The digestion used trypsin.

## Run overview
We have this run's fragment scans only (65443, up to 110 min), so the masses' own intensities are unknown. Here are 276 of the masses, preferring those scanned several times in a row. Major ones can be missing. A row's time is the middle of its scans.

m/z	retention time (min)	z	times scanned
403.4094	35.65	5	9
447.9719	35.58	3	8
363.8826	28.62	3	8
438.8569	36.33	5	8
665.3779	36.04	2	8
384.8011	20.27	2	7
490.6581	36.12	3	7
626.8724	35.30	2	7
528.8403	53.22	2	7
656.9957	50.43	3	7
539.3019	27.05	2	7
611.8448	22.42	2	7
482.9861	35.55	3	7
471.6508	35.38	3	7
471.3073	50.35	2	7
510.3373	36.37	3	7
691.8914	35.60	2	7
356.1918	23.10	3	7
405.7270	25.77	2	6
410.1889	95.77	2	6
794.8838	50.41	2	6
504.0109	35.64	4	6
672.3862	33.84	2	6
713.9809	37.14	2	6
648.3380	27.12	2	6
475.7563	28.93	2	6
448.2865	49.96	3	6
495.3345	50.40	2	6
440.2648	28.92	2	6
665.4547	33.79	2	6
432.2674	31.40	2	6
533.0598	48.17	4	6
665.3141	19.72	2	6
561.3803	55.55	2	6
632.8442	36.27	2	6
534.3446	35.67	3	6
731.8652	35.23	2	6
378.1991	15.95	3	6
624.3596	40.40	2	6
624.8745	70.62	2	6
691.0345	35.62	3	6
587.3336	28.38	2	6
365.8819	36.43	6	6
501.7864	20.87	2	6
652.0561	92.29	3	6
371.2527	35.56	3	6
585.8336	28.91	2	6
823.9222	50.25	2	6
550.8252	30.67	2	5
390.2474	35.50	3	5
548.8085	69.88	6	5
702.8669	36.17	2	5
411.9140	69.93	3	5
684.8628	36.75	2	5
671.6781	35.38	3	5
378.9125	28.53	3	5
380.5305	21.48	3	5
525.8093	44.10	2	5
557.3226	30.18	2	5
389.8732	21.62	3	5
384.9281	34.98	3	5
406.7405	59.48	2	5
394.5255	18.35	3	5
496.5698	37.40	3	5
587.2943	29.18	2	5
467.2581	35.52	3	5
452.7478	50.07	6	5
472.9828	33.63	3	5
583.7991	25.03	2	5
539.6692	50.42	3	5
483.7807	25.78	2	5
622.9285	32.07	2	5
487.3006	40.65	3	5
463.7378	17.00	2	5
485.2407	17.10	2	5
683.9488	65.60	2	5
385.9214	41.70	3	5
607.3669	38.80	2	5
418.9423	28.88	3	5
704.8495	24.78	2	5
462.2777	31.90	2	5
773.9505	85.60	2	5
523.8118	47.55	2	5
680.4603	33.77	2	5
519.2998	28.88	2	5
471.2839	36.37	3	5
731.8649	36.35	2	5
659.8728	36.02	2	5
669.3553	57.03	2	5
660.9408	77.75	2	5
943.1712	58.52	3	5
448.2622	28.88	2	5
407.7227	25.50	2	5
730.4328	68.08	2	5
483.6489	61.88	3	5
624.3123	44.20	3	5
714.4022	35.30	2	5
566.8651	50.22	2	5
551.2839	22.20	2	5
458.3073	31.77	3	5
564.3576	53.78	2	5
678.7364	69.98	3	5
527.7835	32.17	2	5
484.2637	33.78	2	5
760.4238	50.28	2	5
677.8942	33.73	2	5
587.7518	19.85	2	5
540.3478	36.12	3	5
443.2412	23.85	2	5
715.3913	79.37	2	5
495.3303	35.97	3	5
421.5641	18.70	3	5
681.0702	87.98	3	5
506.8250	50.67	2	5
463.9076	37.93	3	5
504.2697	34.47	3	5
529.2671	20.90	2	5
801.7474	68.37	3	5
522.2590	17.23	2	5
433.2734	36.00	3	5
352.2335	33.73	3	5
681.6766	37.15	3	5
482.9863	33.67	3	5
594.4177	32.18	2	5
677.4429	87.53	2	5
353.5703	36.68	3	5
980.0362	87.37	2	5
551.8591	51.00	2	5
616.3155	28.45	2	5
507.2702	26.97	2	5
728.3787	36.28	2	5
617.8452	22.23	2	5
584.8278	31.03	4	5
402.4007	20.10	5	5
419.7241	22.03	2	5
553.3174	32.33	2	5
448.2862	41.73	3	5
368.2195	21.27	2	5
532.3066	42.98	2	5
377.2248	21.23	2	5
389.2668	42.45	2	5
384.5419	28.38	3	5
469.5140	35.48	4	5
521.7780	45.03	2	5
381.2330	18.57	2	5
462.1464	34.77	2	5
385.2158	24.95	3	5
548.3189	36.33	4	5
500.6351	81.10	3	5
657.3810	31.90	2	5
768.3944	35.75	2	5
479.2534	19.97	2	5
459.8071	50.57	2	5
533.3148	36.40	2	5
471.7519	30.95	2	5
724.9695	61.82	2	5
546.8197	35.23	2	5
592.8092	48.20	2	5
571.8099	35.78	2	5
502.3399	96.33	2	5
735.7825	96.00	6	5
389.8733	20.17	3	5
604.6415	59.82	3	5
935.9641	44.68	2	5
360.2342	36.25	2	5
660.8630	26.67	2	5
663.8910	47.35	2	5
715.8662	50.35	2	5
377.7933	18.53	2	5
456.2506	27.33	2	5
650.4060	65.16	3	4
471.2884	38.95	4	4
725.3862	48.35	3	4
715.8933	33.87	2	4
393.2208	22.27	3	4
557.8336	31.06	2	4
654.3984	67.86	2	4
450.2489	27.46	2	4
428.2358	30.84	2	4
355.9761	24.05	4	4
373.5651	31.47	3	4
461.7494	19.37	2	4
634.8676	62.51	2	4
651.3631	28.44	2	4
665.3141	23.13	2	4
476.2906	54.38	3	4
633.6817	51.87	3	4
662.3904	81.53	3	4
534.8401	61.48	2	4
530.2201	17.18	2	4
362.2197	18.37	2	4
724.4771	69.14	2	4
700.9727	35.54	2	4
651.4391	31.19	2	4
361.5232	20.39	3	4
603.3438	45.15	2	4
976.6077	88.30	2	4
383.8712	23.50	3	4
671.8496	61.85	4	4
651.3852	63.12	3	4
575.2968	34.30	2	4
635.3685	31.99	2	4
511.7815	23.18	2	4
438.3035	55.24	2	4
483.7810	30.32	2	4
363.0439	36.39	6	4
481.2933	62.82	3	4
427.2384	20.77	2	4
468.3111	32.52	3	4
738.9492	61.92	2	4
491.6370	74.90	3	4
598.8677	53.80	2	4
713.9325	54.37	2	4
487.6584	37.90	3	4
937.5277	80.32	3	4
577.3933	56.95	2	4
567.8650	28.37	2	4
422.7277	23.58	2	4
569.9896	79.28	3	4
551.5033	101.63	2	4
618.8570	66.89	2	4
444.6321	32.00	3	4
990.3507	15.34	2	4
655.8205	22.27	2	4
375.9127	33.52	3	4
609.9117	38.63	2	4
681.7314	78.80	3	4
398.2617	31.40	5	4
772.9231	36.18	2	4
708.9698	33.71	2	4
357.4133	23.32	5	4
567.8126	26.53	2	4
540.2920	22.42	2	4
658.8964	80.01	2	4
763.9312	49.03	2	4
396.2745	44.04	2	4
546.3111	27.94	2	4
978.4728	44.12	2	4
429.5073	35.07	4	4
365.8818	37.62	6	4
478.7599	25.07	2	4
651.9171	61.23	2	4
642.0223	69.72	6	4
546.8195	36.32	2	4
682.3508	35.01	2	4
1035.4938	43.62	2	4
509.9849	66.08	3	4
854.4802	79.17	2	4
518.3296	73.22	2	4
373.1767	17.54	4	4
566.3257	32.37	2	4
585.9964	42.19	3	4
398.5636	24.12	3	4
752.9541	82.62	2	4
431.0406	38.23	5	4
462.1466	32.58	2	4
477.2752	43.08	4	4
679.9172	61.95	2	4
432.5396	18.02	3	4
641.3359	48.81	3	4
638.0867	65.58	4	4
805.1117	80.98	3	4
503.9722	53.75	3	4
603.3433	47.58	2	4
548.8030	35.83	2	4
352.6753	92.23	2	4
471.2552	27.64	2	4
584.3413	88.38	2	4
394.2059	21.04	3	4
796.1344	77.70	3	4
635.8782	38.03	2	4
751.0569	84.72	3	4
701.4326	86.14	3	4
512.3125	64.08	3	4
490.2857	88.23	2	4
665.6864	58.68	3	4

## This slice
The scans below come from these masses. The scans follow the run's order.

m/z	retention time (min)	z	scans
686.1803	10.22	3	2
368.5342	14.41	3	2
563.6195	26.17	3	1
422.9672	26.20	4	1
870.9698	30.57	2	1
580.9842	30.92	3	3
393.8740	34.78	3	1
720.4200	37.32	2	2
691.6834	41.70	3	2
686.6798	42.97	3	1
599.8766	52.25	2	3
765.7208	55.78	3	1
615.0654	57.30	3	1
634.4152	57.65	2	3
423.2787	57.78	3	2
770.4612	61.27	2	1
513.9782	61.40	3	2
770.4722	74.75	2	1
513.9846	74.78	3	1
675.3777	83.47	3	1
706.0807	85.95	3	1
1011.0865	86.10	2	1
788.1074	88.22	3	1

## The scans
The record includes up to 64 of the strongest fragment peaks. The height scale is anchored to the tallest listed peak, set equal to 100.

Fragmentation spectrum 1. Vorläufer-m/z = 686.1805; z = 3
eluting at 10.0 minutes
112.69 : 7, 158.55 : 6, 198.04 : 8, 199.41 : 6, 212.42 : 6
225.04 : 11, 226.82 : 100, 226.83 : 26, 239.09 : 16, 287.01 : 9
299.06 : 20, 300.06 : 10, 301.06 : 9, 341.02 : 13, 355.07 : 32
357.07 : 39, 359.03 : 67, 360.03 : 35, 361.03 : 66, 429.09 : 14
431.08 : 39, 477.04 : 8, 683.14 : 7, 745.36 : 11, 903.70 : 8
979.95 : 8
Putative peptide: no reliable match

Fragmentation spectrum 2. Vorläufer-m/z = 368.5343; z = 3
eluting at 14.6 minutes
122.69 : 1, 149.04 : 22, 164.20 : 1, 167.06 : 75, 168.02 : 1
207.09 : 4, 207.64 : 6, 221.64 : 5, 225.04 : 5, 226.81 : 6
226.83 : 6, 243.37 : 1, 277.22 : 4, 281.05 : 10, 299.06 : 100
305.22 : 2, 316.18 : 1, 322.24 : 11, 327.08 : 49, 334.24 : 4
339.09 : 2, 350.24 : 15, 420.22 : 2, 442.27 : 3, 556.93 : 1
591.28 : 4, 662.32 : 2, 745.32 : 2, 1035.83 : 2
Putative peptide: [TMTpro]-HAGNSGTR - fairly confident
Peak assignments: 420.22 -> y4 | 591.28 -> y6 | 662.32 -> y7 | 442.27 -> b1 | 221.64 -> b1 2+ | 305.22 -> whole tag

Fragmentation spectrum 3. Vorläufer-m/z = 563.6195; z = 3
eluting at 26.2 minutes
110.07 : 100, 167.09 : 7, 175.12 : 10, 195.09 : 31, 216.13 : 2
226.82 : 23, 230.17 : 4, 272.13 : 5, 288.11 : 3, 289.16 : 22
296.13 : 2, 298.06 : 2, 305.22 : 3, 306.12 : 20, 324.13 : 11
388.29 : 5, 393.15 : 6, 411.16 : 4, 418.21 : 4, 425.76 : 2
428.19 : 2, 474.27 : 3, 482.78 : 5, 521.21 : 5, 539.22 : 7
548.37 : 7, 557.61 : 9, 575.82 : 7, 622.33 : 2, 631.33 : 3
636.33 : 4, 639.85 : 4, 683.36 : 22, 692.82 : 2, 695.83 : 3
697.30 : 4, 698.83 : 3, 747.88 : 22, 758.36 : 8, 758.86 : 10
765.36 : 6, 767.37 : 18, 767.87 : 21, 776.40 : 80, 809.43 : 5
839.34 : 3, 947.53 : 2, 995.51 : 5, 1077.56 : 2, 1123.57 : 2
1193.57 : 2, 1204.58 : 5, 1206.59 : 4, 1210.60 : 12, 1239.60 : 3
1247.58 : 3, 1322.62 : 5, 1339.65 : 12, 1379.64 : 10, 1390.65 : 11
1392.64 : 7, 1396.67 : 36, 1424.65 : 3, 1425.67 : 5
Putative peptide: HGESQWNK[TMTpro]ENR - confident
Peak assignments: 175.12 -> y1 | 289.16 -> y2 | 418.21 -> y3 | 425.76 -> y4 2+ | 482.78 -> y5 2+ | 575.82 -> y6 2+ | 639.85 -> y7 2+ | 683.36 -> y8 2+ | 747.88 -> y9 2+ | 776.40 -> y10 2+ | 195.09 -> b2 | 324.13 -> b3 | 411.16 -> b4 | 539.22 -> b5 | 839.34 -> b7 | 636.33 -> b8 2+ | 272.13 -> y2-NH3 | 947.53 -> y5-NH3 | 474.27 -> y5-NH3 2+ | 631.33 -> y7-NH3 2+ | 306.12 -> b3-H2O | 393.15 -> b4-H2O | 521.21 -> b5-H2O | 167.09 -> a2 | 296.13 -> a3 | 557.61 -> p-H2O 3+ | 110.07 -> imm(H) | 305.22 -> whole tag

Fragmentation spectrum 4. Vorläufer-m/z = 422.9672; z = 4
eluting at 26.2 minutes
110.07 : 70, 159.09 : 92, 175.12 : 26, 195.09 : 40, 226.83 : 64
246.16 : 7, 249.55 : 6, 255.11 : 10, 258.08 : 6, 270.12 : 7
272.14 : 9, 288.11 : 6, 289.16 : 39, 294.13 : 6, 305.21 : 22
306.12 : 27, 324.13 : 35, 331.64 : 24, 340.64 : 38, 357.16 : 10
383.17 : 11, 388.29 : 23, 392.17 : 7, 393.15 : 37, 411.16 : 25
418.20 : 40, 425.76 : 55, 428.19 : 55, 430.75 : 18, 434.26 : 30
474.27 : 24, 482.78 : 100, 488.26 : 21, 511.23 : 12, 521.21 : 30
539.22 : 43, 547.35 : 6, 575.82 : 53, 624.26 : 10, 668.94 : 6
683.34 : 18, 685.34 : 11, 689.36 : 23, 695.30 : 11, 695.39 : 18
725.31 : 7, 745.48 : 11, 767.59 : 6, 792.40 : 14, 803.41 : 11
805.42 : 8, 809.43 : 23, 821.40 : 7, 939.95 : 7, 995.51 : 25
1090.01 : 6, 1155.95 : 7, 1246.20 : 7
Same neutral mass as scan 3, at another charge and at about the same time. Recurring here: that scan's b4, b5, y1, y2, y3, y4 2+, y5 2+ and y6 2+.
Putative peptide: HGESQWNK[TMTpro]ENR - confident
Peak assignments: 175.12 -> y1 | 289.16 -> y2 | 418.20 -> y3 | 425.76 -> y4 2+ | 482.78 -> y5 2+ | 575.82 -> y6 2+ | 195.09 -> b2 | 324.13 -> b3 | 411.16 -> b4 | 539.22 -> b5 | 725.31 -> b6 | 272.14 -> y2-NH3 | 474.27 -> y5-NH3 2+ | 306.12 -> b3-H2O | 393.15 -> b4-H2O | 521.21 -> b5-H2O | 383.17 -> a4 | 511.23 -> a5 | 547.35 -> int NK[TMTpro] | 110.07 -> imm(H) | 159.09 -> imm(W) | 305.21 -> whole tag

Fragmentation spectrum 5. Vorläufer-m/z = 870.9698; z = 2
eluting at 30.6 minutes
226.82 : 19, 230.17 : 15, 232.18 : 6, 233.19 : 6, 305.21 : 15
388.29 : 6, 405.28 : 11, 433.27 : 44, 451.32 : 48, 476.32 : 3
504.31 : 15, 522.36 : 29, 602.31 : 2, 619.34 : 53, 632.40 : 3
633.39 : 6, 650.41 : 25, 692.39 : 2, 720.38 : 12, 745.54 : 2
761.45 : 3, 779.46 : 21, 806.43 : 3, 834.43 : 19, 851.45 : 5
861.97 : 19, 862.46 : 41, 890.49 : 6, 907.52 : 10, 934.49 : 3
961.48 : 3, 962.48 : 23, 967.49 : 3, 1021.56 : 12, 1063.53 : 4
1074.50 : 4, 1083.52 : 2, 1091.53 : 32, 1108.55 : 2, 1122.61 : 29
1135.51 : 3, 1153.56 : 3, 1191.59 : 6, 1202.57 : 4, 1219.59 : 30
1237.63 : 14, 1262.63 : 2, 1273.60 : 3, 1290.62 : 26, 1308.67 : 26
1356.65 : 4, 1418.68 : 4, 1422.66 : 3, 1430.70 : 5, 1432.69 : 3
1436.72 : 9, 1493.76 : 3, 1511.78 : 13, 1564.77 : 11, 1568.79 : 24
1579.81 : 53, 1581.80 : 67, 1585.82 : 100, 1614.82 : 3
Putative peptide: [TMTpro]-QADTNQEQAK[TMTpro] - confident
Peak assignments: 451.32 -> y1 | 522.36 -> y2 | 650.41 -> y3 | 779.46 -> y4 | 907.52 -> y5 | 1021.56 -> y6 | 1122.61 -> y7 | 1237.63 -> y8 | 1308.67 -> y9 | 433.27 -> b1 | 504.31 -> b2 | 619.34 -> b3 | 720.38 -> b4 | 834.43 -> b5 | 962.48 -> b6 | 1091.53 -> b7 | 1219.59 -> b8 | 1290.62 -> b9 | 632.40 -> y3-H2O | 633.39 -> y3-NH3 | 761.45 -> y4-H2O | 890.49 -> y5-NH3 | 602.31 -> b3-NH3 | 1074.50 -> b7-NH3 | 1202.57 -> b8-NH3 | 1273.60 -> b9-NH3 | 405.28 -> a1 | 476.32 -> a2 | 692.39 -> a4 | 806.43 -> a5 | 934.49 -> a6 | 1063.53 -> a7 | 1191.59 -> a8 | 1262.63 -> a9 | 861.97 -> p-H2O 2+ | 862.46 -> p-NH3 2+ | 305.21 -> whole tag

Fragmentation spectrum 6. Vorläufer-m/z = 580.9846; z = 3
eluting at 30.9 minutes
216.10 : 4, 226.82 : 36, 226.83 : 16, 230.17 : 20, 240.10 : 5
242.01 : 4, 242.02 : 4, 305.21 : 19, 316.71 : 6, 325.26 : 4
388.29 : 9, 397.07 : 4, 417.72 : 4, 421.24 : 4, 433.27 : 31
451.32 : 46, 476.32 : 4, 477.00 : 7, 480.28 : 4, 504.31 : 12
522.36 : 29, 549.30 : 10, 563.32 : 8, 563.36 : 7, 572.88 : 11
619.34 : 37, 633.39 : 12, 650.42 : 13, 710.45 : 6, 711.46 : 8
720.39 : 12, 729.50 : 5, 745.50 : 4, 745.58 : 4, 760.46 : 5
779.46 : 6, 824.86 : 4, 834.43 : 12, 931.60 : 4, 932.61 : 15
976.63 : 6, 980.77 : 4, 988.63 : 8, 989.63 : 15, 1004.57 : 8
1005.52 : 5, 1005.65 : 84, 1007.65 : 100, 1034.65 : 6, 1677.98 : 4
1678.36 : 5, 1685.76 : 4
Same neutral mass as scan 5, in a different charge state and at about the same time. Recurring here: that scan's b2, b3, b4, b5, y1, y2, y3 and y4.
Putative peptide: [TMTpro]-QADTNQEQAK[TMTpro] - confident
Peak assignments: 451.32 -> y1 | 522.36 -> y2 | 650.42 -> y3 | 779.46 -> y4 | 433.27 -> b1 | 504.31 -> b2 | 619.34 -> b3 | 720.39 -> b4 | 834.43 -> b5 | 633.39 -> y3-NH3 | 476.32 -> a2 | 305.21 -> whole tag

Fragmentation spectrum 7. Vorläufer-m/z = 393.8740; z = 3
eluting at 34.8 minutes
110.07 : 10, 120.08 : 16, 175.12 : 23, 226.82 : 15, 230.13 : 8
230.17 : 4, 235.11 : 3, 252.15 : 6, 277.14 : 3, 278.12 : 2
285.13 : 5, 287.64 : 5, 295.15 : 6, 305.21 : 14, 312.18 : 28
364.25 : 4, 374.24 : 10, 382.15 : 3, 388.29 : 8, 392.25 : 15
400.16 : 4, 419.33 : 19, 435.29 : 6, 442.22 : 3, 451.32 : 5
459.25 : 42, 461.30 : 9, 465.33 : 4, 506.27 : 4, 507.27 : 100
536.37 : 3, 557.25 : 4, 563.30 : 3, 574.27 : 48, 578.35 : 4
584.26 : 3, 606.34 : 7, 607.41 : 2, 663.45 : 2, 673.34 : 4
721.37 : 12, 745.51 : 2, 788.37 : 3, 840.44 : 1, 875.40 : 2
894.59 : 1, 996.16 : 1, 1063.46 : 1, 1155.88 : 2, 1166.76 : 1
Putative peptide: [TMTpro]-SDVDFHR - confident
Peak assignments: 175.12 -> y1 | 312.18 -> y2 | 459.25 -> y3 | 230.13 -> y3 2+ | 574.27 -> y4 | 287.64 -> y4 2+ | 673.34 -> y5 | 788.37 -> y6 | 392.25 -> b1 | 507.27 -> b2 | 606.34 -> b3 | 721.37 -> b4 | 295.15 -> y2-NH3 | 442.22 -> y3-NH3 | 557.25 -> y4-NH3 | 364.25 -> a1 | 578.35 -> a3 | 285.13 -> int FH | 400.16 -> int DFH | 110.07 -> imm(H) | 120.08 -> imm(F) | 305.21 -> whole tag

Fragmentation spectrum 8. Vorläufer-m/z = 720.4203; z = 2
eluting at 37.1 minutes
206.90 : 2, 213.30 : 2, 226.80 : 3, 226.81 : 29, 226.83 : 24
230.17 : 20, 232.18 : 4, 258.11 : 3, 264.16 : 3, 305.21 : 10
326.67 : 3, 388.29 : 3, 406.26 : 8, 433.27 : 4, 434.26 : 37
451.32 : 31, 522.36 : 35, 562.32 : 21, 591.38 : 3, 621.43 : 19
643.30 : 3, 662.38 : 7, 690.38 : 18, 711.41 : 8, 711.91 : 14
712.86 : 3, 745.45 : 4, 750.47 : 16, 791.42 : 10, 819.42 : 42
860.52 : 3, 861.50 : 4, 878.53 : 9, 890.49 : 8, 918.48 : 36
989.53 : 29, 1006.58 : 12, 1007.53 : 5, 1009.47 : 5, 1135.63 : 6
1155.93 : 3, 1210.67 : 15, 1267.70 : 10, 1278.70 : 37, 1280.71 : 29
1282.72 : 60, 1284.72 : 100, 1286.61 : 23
Putative peptide: [TMTpro]-Q[Deamidated]QQEVAK[TMTpro] - confident
Peak assignments: 451.32 -> y1 | 522.36 -> y2 | 621.43 -> y3 | 750.47 -> y4 | 878.53 -> y5 | 1006.58 -> y6 | 434.26 -> b1 | 562.32 -> b2 | 690.38 -> b3 | 819.42 -> b4 | 918.48 -> b5 | 989.53 -> b6 | 860.52 -> y5-H2O | 861.50 -> y5-NH3 | 406.26 -> a1 | 662.38 -> a3 | 791.42 -> a4 | 890.49 -> a5 | 711.41 -> p-H2O 2+ | 711.91 -> p-NH3 2+ | 258.11 -> int QE | 305.21 -> whole tag

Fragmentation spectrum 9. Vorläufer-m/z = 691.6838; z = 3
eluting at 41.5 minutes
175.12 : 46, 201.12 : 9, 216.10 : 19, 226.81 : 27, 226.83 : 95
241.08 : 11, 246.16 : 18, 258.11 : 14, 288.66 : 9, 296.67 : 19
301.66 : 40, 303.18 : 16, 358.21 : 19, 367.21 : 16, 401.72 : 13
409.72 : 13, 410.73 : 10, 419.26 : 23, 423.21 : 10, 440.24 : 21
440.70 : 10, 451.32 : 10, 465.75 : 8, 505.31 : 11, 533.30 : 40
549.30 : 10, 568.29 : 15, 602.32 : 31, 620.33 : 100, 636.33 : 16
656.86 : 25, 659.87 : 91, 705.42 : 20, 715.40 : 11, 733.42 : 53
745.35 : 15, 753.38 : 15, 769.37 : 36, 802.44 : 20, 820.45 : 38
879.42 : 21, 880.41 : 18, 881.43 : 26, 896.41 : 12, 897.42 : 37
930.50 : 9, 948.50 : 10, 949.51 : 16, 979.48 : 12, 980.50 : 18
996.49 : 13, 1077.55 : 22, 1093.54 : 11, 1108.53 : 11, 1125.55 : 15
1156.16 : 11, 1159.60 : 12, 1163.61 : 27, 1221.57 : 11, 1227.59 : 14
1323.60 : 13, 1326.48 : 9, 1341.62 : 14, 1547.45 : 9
Putative peptide: no peptide assigned

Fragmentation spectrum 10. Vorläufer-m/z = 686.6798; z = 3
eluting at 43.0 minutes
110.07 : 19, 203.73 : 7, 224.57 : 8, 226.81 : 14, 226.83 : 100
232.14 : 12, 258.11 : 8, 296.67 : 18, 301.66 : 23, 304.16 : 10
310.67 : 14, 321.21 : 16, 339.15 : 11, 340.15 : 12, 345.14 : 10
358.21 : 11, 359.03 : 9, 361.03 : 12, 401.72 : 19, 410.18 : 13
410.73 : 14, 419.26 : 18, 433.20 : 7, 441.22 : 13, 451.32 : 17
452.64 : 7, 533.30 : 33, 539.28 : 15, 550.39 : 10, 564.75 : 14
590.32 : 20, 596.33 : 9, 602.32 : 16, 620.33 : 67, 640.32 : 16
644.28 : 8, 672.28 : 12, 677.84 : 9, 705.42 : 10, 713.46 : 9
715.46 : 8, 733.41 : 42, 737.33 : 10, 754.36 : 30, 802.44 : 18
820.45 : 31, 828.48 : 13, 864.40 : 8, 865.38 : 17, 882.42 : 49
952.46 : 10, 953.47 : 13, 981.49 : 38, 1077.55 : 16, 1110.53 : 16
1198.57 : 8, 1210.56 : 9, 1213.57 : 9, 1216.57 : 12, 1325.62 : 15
Putative peptide: [TMTpro]-NNSLSQEVQNAQHQ[Deamidated]R - confident
Peak assignments: 304.16 -> y2 | 441.22 -> y3 | 640.32 -> y5 | 754.36 -> y6 | 882.42 -> y7 | 981.49 -> y8 | 1110.53 -> y9 | 1325.62 -> y11 | 419.26 -> b1 | 533.30 -> b2 | 620.33 -> b3 | 733.41 -> b4 | 820.45 -> b5 | 1077.55 -> b7 | 737.33 -> y6-NH3 | 865.38 -> y7-NH3 | 433.20 -> y7-NH3 2+ | 602.32 -> b3-H2O | 802.44 -> b5-H2O | 705.42 -> a4 | 258.11 -> int QE | 345.14 -> int SQE | 110.07 -> imm(H)

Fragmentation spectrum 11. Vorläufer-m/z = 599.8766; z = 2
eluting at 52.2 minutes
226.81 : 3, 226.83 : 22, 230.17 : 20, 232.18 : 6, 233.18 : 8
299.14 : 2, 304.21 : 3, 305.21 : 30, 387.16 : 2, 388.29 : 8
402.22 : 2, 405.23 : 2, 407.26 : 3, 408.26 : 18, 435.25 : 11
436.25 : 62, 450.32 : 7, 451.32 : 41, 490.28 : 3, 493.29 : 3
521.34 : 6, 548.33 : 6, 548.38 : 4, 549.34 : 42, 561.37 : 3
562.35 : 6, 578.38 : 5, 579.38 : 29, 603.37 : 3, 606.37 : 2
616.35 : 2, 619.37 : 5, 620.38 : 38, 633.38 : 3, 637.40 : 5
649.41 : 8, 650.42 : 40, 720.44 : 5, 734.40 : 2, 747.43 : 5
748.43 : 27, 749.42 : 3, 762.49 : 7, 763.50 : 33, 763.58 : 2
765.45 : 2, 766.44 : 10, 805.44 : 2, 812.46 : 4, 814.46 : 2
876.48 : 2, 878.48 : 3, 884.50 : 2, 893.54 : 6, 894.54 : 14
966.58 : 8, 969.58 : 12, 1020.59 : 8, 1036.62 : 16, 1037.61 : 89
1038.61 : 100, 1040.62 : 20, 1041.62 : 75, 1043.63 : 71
Putative peptide: none found

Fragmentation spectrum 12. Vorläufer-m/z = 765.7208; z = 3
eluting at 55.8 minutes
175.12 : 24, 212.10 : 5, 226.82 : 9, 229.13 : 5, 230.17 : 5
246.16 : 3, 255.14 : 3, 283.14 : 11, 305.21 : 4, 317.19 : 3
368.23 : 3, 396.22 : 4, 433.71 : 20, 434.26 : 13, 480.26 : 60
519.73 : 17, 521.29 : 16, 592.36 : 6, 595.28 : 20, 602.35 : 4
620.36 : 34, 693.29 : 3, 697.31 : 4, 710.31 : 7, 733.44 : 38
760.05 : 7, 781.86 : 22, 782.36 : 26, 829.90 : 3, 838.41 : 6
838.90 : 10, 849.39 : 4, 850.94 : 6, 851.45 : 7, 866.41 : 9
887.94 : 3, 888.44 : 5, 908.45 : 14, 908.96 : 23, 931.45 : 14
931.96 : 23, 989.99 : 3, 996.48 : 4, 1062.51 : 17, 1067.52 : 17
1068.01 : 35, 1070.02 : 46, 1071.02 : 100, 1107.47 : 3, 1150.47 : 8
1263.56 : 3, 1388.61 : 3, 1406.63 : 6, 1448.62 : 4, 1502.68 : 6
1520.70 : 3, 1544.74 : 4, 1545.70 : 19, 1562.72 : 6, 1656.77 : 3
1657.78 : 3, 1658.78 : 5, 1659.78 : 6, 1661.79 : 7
Putative peptide: [TMTpro]-ESVLPGGAIEGDRDDYAAR - confident
Peak assignments: 175.12 -> y1 | 246.16 -> y2 | 317.19 -> y3 | 480.26 -> y4 | 595.28 -> y5 | 710.31 -> y6 | 866.41 -> y7 | 433.71 -> y7 2+ | 519.73 -> y9 2+ | 1562.72 -> y15 | 781.86 -> y15 2+ | 838.41 -> y16 2+ | 887.94 -> y17 2+ | 931.45 -> y18 2+ | 434.26 -> b1 | 521.29 -> b2 | 620.36 -> b3 | 733.44 -> b4 | 850.94 -> b14 2+ | 908.45 -> b15 2+ | 989.99 -> b16 2+ | 229.13 -> y2-NH3 | 693.29 -> y6-NH3 | 849.39 -> y7-NH3 | 1150.47 -> y10-NH3 | 1263.56 -> y11-NH3 | 1545.70 -> y15-NH3 | 1657.78 -> y16-H2O | 1658.78 -> y16-NH3 | 829.90 -> y16-NH3 2+ | 602.35 -> b3-H2O | 592.36 -> a3 | 212.10 -> int PGG | 283.14 -> int PGGA | 396.22 -> int PGGAI | 305.21 -> whole tag | 782.36 -> y15 2+ isotope | 838.90 -> y16 2+ isotope | 851.45 -> b14 2+ isotope | 888.44 -> y17 2+ isotope | 908.96 -> b15 2+ isotope | 931.96 -> y18 2+ isotope | 1659.78 -> y16-NH3 isotope

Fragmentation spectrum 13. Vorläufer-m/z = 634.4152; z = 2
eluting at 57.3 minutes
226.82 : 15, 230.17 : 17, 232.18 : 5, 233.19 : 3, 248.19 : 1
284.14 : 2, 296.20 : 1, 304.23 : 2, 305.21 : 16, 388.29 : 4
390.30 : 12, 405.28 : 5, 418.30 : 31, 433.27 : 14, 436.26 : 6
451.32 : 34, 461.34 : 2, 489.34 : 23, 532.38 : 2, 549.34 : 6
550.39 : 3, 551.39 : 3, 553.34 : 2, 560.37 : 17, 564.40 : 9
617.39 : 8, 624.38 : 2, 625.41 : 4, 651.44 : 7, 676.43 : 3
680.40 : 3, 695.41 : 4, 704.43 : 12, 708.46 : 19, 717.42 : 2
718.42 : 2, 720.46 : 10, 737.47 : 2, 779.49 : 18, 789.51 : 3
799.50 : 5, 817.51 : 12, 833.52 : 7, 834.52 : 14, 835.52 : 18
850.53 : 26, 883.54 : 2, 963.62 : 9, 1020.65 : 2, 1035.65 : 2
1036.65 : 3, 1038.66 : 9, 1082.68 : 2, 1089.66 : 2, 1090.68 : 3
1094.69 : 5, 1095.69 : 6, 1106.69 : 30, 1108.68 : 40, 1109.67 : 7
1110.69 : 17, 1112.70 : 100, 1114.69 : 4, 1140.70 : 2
Putative peptide: [TMTpro]-LAAGSLK[TMTpro] - confident
Peak assignments: 451.32 -> y1 | 564.40 -> y2 | 651.44 -> y3 | 708.46 -> y4 | 779.49 -> y5 | 850.53 -> y6 | 418.30 -> b1 | 489.34 -> b2 | 560.37 -> b3 | 617.39 -> b4 | 704.43 -> b5 | 817.51 -> b6 | 799.50 -> b6-H2O | 390.30 -> a1 | 461.34 -> a2 | 532.38 -> a3 | 676.43 -> a5 | 789.51 -> a6 | 625.41 -> p-H2O 2+ | 305.21 -> whole tag

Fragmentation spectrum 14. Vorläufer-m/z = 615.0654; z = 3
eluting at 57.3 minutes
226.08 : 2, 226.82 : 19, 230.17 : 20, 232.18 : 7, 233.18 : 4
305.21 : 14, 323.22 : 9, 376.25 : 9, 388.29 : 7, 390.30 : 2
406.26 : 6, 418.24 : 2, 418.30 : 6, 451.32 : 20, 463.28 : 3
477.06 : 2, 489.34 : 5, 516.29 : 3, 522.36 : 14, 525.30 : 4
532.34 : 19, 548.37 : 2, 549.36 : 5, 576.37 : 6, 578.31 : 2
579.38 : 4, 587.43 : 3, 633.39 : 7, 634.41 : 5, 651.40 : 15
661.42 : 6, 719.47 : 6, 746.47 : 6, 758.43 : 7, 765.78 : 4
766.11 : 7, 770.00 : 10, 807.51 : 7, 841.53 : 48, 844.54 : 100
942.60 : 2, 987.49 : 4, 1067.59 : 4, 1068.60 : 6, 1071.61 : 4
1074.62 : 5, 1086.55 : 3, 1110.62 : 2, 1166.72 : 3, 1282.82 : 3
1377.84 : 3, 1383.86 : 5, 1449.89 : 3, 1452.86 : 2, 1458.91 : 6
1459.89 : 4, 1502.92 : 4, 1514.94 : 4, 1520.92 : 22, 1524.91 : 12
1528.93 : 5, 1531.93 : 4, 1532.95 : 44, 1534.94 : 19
Putative peptide: [TMTpro]-LAK[TMTpro]ETLGAK[TMTpro] - fairly confident
Peak assignments: 451.32 -> y1 | 522.36 -> y2 | 579.38 -> y3 | 418.30 -> b1 | 489.34 -> b2 | 576.37 -> b5 2+ | 661.42 -> b7 2+ | 390.30 -> a1 | 305.21 -> whole tag

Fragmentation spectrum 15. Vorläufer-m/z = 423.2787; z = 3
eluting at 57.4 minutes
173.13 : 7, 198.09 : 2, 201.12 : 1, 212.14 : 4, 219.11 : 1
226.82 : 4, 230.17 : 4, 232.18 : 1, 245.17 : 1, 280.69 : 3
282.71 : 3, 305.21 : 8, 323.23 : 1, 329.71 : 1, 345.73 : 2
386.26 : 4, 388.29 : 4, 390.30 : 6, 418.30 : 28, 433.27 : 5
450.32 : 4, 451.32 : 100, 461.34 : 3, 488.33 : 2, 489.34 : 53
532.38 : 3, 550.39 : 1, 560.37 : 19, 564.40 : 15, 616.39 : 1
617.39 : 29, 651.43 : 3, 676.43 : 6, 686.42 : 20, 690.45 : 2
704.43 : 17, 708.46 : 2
Same neutral mass as scan 13, at another charge and at about the same time. The peaks in common include that scan's b2, b3, b4, b5, y1, y2, y3 and y4.
Putative peptide: [TMTpro]-LAAGSLK[TMTpro] - confident
Peak assignments: 451.32 -> y1 | 564.40 -> y2 | 282.71 -> y2 2+ | 651.43 -> y3 | 708.46 -> y4 | 418.30 -> b1 | 489.34 -> b2 | 560.37 -> b3 | 617.39 -> b4 | 704.43 -> b5 | 690.45 -> y4-H2O | 345.73 -> y4-H2O 2+ | 686.42 -> b5-H2O | 390.30 -> a1 | 461.34 -> a2 | 532.38 -> a3 | 676.43 -> a5 | 173.13 -> int SL-CO | 201.12 -> int SL | 305.21 -> whole tag

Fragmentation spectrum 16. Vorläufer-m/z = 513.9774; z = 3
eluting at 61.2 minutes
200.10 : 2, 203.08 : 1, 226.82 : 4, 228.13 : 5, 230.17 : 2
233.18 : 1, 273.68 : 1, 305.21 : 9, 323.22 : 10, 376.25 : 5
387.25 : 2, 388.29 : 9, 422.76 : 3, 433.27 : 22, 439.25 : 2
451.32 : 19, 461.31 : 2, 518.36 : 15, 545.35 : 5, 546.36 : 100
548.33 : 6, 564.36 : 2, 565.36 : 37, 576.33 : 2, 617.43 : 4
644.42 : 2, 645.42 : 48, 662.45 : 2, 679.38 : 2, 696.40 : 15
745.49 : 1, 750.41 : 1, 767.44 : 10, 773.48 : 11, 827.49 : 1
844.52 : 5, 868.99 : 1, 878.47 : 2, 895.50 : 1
Putative peptide: [TMTpro]-AGLVQAMNK[TMTpro] - confident
Peak assignments: 451.32 -> y1 | 565.36 -> y2 | 696.40 -> y3 | 767.44 -> y4 | 895.50 -> y5 | 376.25 -> b1 | 433.27 -> b2 | 546.36 -> b3 | 645.42 -> b4 | 773.48 -> b5 | 844.52 -> b6 | 548.33 -> y2-NH3 | 679.38 -> y3-NH3 | 750.41 -> y4-NH3 | 878.47 -> y5-NH3 | 827.49 -> b6-NH3 | 518.36 -> a3 | 617.43 -> a4 | 745.49 -> a5 | 200.10 -> int QA | 203.08 -> int AM | 228.13 -> int VQ | 305.21 -> whole tag

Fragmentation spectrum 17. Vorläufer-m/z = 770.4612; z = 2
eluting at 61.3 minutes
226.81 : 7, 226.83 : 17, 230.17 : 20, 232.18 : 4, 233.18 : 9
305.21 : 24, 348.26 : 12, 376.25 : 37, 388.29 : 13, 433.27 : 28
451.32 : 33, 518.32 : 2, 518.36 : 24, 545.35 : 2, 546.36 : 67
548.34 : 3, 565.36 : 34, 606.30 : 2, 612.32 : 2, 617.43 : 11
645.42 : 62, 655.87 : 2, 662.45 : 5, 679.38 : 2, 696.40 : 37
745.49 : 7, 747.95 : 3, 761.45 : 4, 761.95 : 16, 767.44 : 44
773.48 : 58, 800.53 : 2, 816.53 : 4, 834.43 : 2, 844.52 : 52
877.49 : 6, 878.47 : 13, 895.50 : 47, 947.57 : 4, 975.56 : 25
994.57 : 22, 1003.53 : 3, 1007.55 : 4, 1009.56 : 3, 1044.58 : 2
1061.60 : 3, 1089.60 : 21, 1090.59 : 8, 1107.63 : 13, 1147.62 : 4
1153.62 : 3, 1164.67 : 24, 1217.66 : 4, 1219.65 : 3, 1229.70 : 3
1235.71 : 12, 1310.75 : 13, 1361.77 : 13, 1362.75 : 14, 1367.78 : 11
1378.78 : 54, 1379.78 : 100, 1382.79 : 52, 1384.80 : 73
The same neutral mass as scan 16, in a different charge state and at about the same time. Recurring here: scan 16's b4, b5, b6, y1, y2, y3, y4 and y5.
Putative peptide: [TMTpro]-AGLVQAMNK[TMTpro] - confident
Peak assignments: 451.32 -> y1 | 565.36 -> y2 | 696.40 -> y3 | 767.44 -> y4 | 895.50 -> y5 | 994.57 -> y6 | 1164.67 -> y8 | 376.25 -> b1 | 433.27 -> b2 | 546.36 -> b3 | 645.42 -> b4 | 773.48 -> b5 | 844.52 -> b6 | 975.56 -> b7 | 1089.60 -> b8 | 548.34 -> y2-NH3 | 679.38 -> y3-NH3 | 878.47 -> y5-NH3 | 348.26 -> a1 | 518.36 -> a3 | 617.43 -> a4 | 745.49 -> a5 | 816.53 -> a6 | 947.57 -> a7 | 1061.60 -> a8 | 761.45 -> p-H2O 2+ | 761.95 -> p-NH3 2+ | 305.21 -> whole tag

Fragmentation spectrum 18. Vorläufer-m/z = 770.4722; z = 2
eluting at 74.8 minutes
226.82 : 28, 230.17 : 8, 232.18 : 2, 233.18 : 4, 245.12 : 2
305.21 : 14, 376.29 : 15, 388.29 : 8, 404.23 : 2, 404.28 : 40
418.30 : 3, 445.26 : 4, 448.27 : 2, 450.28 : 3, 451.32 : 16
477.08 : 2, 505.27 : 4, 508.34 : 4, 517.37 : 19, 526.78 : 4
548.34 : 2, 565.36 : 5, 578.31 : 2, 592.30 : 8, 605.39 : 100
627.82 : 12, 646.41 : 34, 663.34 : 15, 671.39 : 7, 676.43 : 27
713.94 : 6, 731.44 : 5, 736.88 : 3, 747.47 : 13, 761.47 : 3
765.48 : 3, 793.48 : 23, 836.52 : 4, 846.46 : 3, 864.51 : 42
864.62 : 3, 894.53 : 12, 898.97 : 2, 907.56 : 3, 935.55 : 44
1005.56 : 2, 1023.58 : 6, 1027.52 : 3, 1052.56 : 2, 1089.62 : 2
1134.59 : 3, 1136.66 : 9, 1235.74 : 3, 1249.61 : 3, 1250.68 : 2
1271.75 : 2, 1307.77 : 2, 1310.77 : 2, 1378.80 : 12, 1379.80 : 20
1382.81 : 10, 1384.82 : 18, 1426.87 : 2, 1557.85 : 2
Putative peptide: [TMTpro]-VLEFAAPGK[TMTpro] - confident
Peak assignments: 451.32 -> y1 | 508.34 -> y2 | 605.39 -> y3 | 676.43 -> y4 | 747.47 -> y5 | 894.53 -> y6 | 1023.58 -> y7 | 1136.66 -> y8 | 404.28 -> b1 | 517.37 -> b2 | 646.41 -> b3 | 793.48 -> b4 | 864.51 -> b5 | 935.55 -> b6 | 1089.62 -> b8 | 1005.56 -> y7-H2O | 376.29 -> a1 | 765.48 -> a4 | 836.52 -> a5 | 907.56 -> a6 | 761.47 -> p-H2O 2+ | 305.21 -> whole tag

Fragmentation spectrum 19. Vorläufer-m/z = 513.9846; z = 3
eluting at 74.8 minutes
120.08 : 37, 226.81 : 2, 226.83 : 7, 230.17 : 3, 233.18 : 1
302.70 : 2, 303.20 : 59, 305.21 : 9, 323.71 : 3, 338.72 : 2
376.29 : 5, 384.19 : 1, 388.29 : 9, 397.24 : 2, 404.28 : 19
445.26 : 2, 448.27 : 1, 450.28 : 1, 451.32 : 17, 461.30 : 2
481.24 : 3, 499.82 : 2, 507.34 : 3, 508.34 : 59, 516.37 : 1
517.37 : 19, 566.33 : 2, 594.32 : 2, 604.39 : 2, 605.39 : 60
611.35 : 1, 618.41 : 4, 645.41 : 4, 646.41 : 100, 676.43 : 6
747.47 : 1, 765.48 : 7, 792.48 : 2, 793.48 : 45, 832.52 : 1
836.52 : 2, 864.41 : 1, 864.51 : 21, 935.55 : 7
Same neutral mass as scan 18, at another charge and at about the same time. Recurring here: scan 18's b4, b5, b6, y1, y2, y3, y4 and y5.
Putative peptide: [TMTpro]-VLEFAAPGK[TMTpro] - confident
Peak assignments: 451.32 -> y1 | 508.34 -> y2 | 605.39 -> y3 | 303.20 -> y3 2+ | 676.43 -> y4 | 338.72 -> y4 2+ | 747.47 -> y5 | 404.28 -> b1 | 517.37 -> b2 | 646.41 -> b3 | 793.48 -> b4 | 864.51 -> b5 | 935.55 -> b6 | 376.29 -> a1 | 618.41 -> a3 | 765.48 -> a4 | 836.52 -> a5 | 120.08 -> imm(F) | 305.21 -> whole tag

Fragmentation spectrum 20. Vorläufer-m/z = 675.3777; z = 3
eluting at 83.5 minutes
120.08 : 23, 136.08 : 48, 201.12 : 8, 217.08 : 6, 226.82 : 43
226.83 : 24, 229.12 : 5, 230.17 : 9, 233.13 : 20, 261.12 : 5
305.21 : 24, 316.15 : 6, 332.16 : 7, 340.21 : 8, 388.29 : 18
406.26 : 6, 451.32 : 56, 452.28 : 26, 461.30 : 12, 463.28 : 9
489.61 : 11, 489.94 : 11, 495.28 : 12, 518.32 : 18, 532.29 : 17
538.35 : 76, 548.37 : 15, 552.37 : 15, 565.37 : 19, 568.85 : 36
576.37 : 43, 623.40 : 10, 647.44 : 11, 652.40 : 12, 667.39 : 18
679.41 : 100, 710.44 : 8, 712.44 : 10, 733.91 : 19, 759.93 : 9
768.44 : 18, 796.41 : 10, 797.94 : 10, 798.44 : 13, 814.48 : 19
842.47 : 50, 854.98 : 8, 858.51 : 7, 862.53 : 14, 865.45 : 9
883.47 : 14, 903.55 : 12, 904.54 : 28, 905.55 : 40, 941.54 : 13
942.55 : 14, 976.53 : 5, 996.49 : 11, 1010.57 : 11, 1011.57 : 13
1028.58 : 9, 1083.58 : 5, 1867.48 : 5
Putative peptide: [TMTpro]-FLNYVSLDTQ[Deamidated]SK[TMTpro] - confident
Peak assignments: 451.32 -> y1 | 538.35 -> y2 | 667.39 -> y3 | 768.44 -> y4 | 883.47 -> y5 | 1083.58 -> y7 | 452.28 -> b1 | 565.37 -> b2 | 679.41 -> b3 | 842.47 -> b4 | 941.54 -> b5 | 1028.58 -> b6 | 865.45 -> y5-H2O | 1010.57 -> b6-H2O | 814.48 -> a4 | 201.12 -> int SL | 217.08 -> int DT | 229.12 -> int LD | 316.15 -> int SLD | 120.08 -> imm(F) | 136.08 -> imm(Y) | 305.21 -> whole tag | 942.55 -> b5 isotope | 1011.57 -> b6-H2O isotope

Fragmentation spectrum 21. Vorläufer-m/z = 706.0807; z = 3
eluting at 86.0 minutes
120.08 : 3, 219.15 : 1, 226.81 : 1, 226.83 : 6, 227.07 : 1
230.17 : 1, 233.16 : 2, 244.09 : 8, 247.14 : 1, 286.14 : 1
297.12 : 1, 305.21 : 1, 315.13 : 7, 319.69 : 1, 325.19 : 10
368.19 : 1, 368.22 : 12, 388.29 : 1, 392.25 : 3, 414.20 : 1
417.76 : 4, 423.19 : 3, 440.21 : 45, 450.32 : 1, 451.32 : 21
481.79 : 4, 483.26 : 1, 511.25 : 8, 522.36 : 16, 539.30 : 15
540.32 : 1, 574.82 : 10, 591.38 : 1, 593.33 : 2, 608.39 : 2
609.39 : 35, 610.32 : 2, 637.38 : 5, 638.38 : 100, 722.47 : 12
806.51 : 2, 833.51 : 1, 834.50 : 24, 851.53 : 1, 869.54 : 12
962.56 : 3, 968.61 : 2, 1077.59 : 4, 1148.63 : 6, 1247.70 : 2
Putative peptide: [TMTpro]-SFVPVQDAVFLSAK[TMTpro] - confident
Peak assignments: 451.32 -> y1 | 522.36 -> y2 | 609.39 -> y3 | 722.47 -> y4 | 869.54 -> y5 | 968.61 -> y6 | 392.25 -> b1 | 638.38 -> b3 | 834.50 -> b5 | 962.56 -> b6 | 1077.59 -> b7 | 1148.63 -> b8 | 1247.70 -> b9 | 591.38 -> y3-H2O | 851.53 -> y5-H2O | 806.51 -> a5 | 219.15 -> int FV-CO | 244.09 -> int QD | 247.14 -> int FV | 286.14 -> int DAV | 315.13 -> int QDA | 325.19 -> int PVQ | 414.20 -> int VQDA | 440.21 -> int PVQD | 511.25 -> int PVQDA | 610.32 -> int PVQDAV | 120.08 -> imm(F) | 305.21 -> whole tag

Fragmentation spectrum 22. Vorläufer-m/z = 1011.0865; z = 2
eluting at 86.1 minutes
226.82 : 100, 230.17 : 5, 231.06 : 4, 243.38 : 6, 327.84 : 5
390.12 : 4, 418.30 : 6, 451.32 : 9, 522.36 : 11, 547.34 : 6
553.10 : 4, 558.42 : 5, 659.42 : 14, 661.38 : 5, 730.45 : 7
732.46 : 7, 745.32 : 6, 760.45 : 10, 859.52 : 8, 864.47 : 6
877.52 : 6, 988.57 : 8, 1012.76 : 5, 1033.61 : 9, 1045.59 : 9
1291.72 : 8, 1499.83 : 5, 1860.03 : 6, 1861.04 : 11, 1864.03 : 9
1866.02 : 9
Putative peptide: [TMTpro]-LENVVEGVFAHAK[TMTpro] - confident
Peak assignments: 451.32 -> y1 | 522.36 -> y2 | 659.42 -> y3 | 730.45 -> y4 | 877.52 -> y5 | 1033.61 -> y7 | 418.30 -> b1 | 547.34 -> b2 | 661.38 -> b3 | 760.45 -> b4 | 859.52 -> b5 | 988.57 -> b6 | 1045.59 -> b7 | 1291.72 -> b9 | 1499.83 -> b11 | 732.46 -> a4

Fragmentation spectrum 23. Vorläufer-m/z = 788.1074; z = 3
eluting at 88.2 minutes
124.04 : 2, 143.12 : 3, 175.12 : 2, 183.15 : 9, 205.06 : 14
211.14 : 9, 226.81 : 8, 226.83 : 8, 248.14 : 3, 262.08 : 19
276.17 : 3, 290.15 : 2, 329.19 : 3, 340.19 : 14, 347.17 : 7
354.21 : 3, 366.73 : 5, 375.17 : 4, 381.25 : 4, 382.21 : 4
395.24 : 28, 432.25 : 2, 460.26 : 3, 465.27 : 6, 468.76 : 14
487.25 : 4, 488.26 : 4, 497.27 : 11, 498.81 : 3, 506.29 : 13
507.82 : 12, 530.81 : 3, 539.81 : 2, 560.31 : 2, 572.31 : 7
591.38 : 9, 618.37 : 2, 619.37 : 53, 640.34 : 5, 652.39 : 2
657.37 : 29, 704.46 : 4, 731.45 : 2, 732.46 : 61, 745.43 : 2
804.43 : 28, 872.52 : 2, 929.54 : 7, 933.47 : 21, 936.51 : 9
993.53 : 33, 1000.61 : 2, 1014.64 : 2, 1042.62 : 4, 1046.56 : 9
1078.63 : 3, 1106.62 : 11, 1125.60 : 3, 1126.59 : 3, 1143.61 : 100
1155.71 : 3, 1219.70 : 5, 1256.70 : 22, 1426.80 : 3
Putative peptide: [TMTpro]-SNLIGM[Oxidation]GILPLEFPQGVTR - confident
Peak assignments: 175.12 -> y1 | 276.17 -> y2 | 432.25 -> y4 | 560.31 -> y5 | 657.37 -> y6 | 329.19 -> y6 2+ | 804.43 -> y7 | 933.47 -> y8 | 1046.56 -> y9 | 1143.61 -> y10 | 572.31 -> y10 2+ | 1256.70 -> y11 | 1426.80 -> y13 | 506.29 -> b2 | 619.37 -> b3 | 732.46 -> b4 | 936.51 -> b6 | 993.53 -> b7 | 1106.62 -> b8 | 1219.70 -> b9 | 640.34 -> y6-NH3 | 1125.60 -> y10-H2O | 1126.59 -> y10-NH3 | 872.52 -> b6-CH4SO | 929.54 -> b7-CH4SO | 1042.62 -> b8-CH4SO | 1155.71 -> b9-CH4SO | 591.38 -> a3 | 704.46 -> a4 | 1078.63 -> a8 | 183.15 -> int LP-CO | 205.06 -> int GM[Oxidation] | 211.14 -> int LP | 262.08 -> int GM[Oxidation]G | 340.19 -> int PLE | 375.17 -> int IGM[Oxidation]G | 381.25 -> int GILP | 382.21 -> int PQGV | 487.25 -> int PLEF

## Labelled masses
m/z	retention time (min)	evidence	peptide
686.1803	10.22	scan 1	no label
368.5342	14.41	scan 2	[TMTpro]-HAGNSGTR
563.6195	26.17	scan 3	HGESQWNK[TMTpro]ENR
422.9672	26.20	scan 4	HGESQWNK[TMTpro]ENR
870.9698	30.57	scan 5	[TMTpro]-QADTNQEQAK[TMTpro]
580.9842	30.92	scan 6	[TMTpro]-QADTNQEQAK[TMTpro]
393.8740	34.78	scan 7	[TMTpro]-SDVDFHR
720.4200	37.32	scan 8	[TMTpro]-Q[Deamidated]QQEVAK[TMTpro]
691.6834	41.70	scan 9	no label
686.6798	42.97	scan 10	[TMTpro]-NNSLSQEVQNAQHQ[Deamidated]R
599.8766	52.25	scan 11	no label
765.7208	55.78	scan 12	[TMTpro]-ESVLPGGAIEGDRDDYAAR
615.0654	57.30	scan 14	[TMTpro]-LAK[TMTpro]ETLGAK[TMTpro]
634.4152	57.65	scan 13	[TMTpro]-LAAGSLK[TMTpro]
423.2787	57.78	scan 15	[TMTpro]-LAAGSLK[TMTpro]
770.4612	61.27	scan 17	[TMTpro]-AGLVQAMNK[TMTpro]
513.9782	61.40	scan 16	[TMTpro]-AGLVQAMNK[TMTpro]
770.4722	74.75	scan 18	[TMTpro]-VLEFAAPGK[TMTpro]
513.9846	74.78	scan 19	[TMTpro]-VLEFAAPGK[TMTpro]
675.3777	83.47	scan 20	[TMTpro]-FLNYVSLDTQ[Deamidated]SK[TMTpro]
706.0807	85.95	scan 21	[TMTpro]-SFVPVQDAVFLSAK[TMTpro]
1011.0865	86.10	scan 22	[TMTpro]-LENVVEGVFAHAK[TMTpro]
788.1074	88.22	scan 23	[TMTpro]-SNLIGM[Oxidation]GILPLEFPQGVTR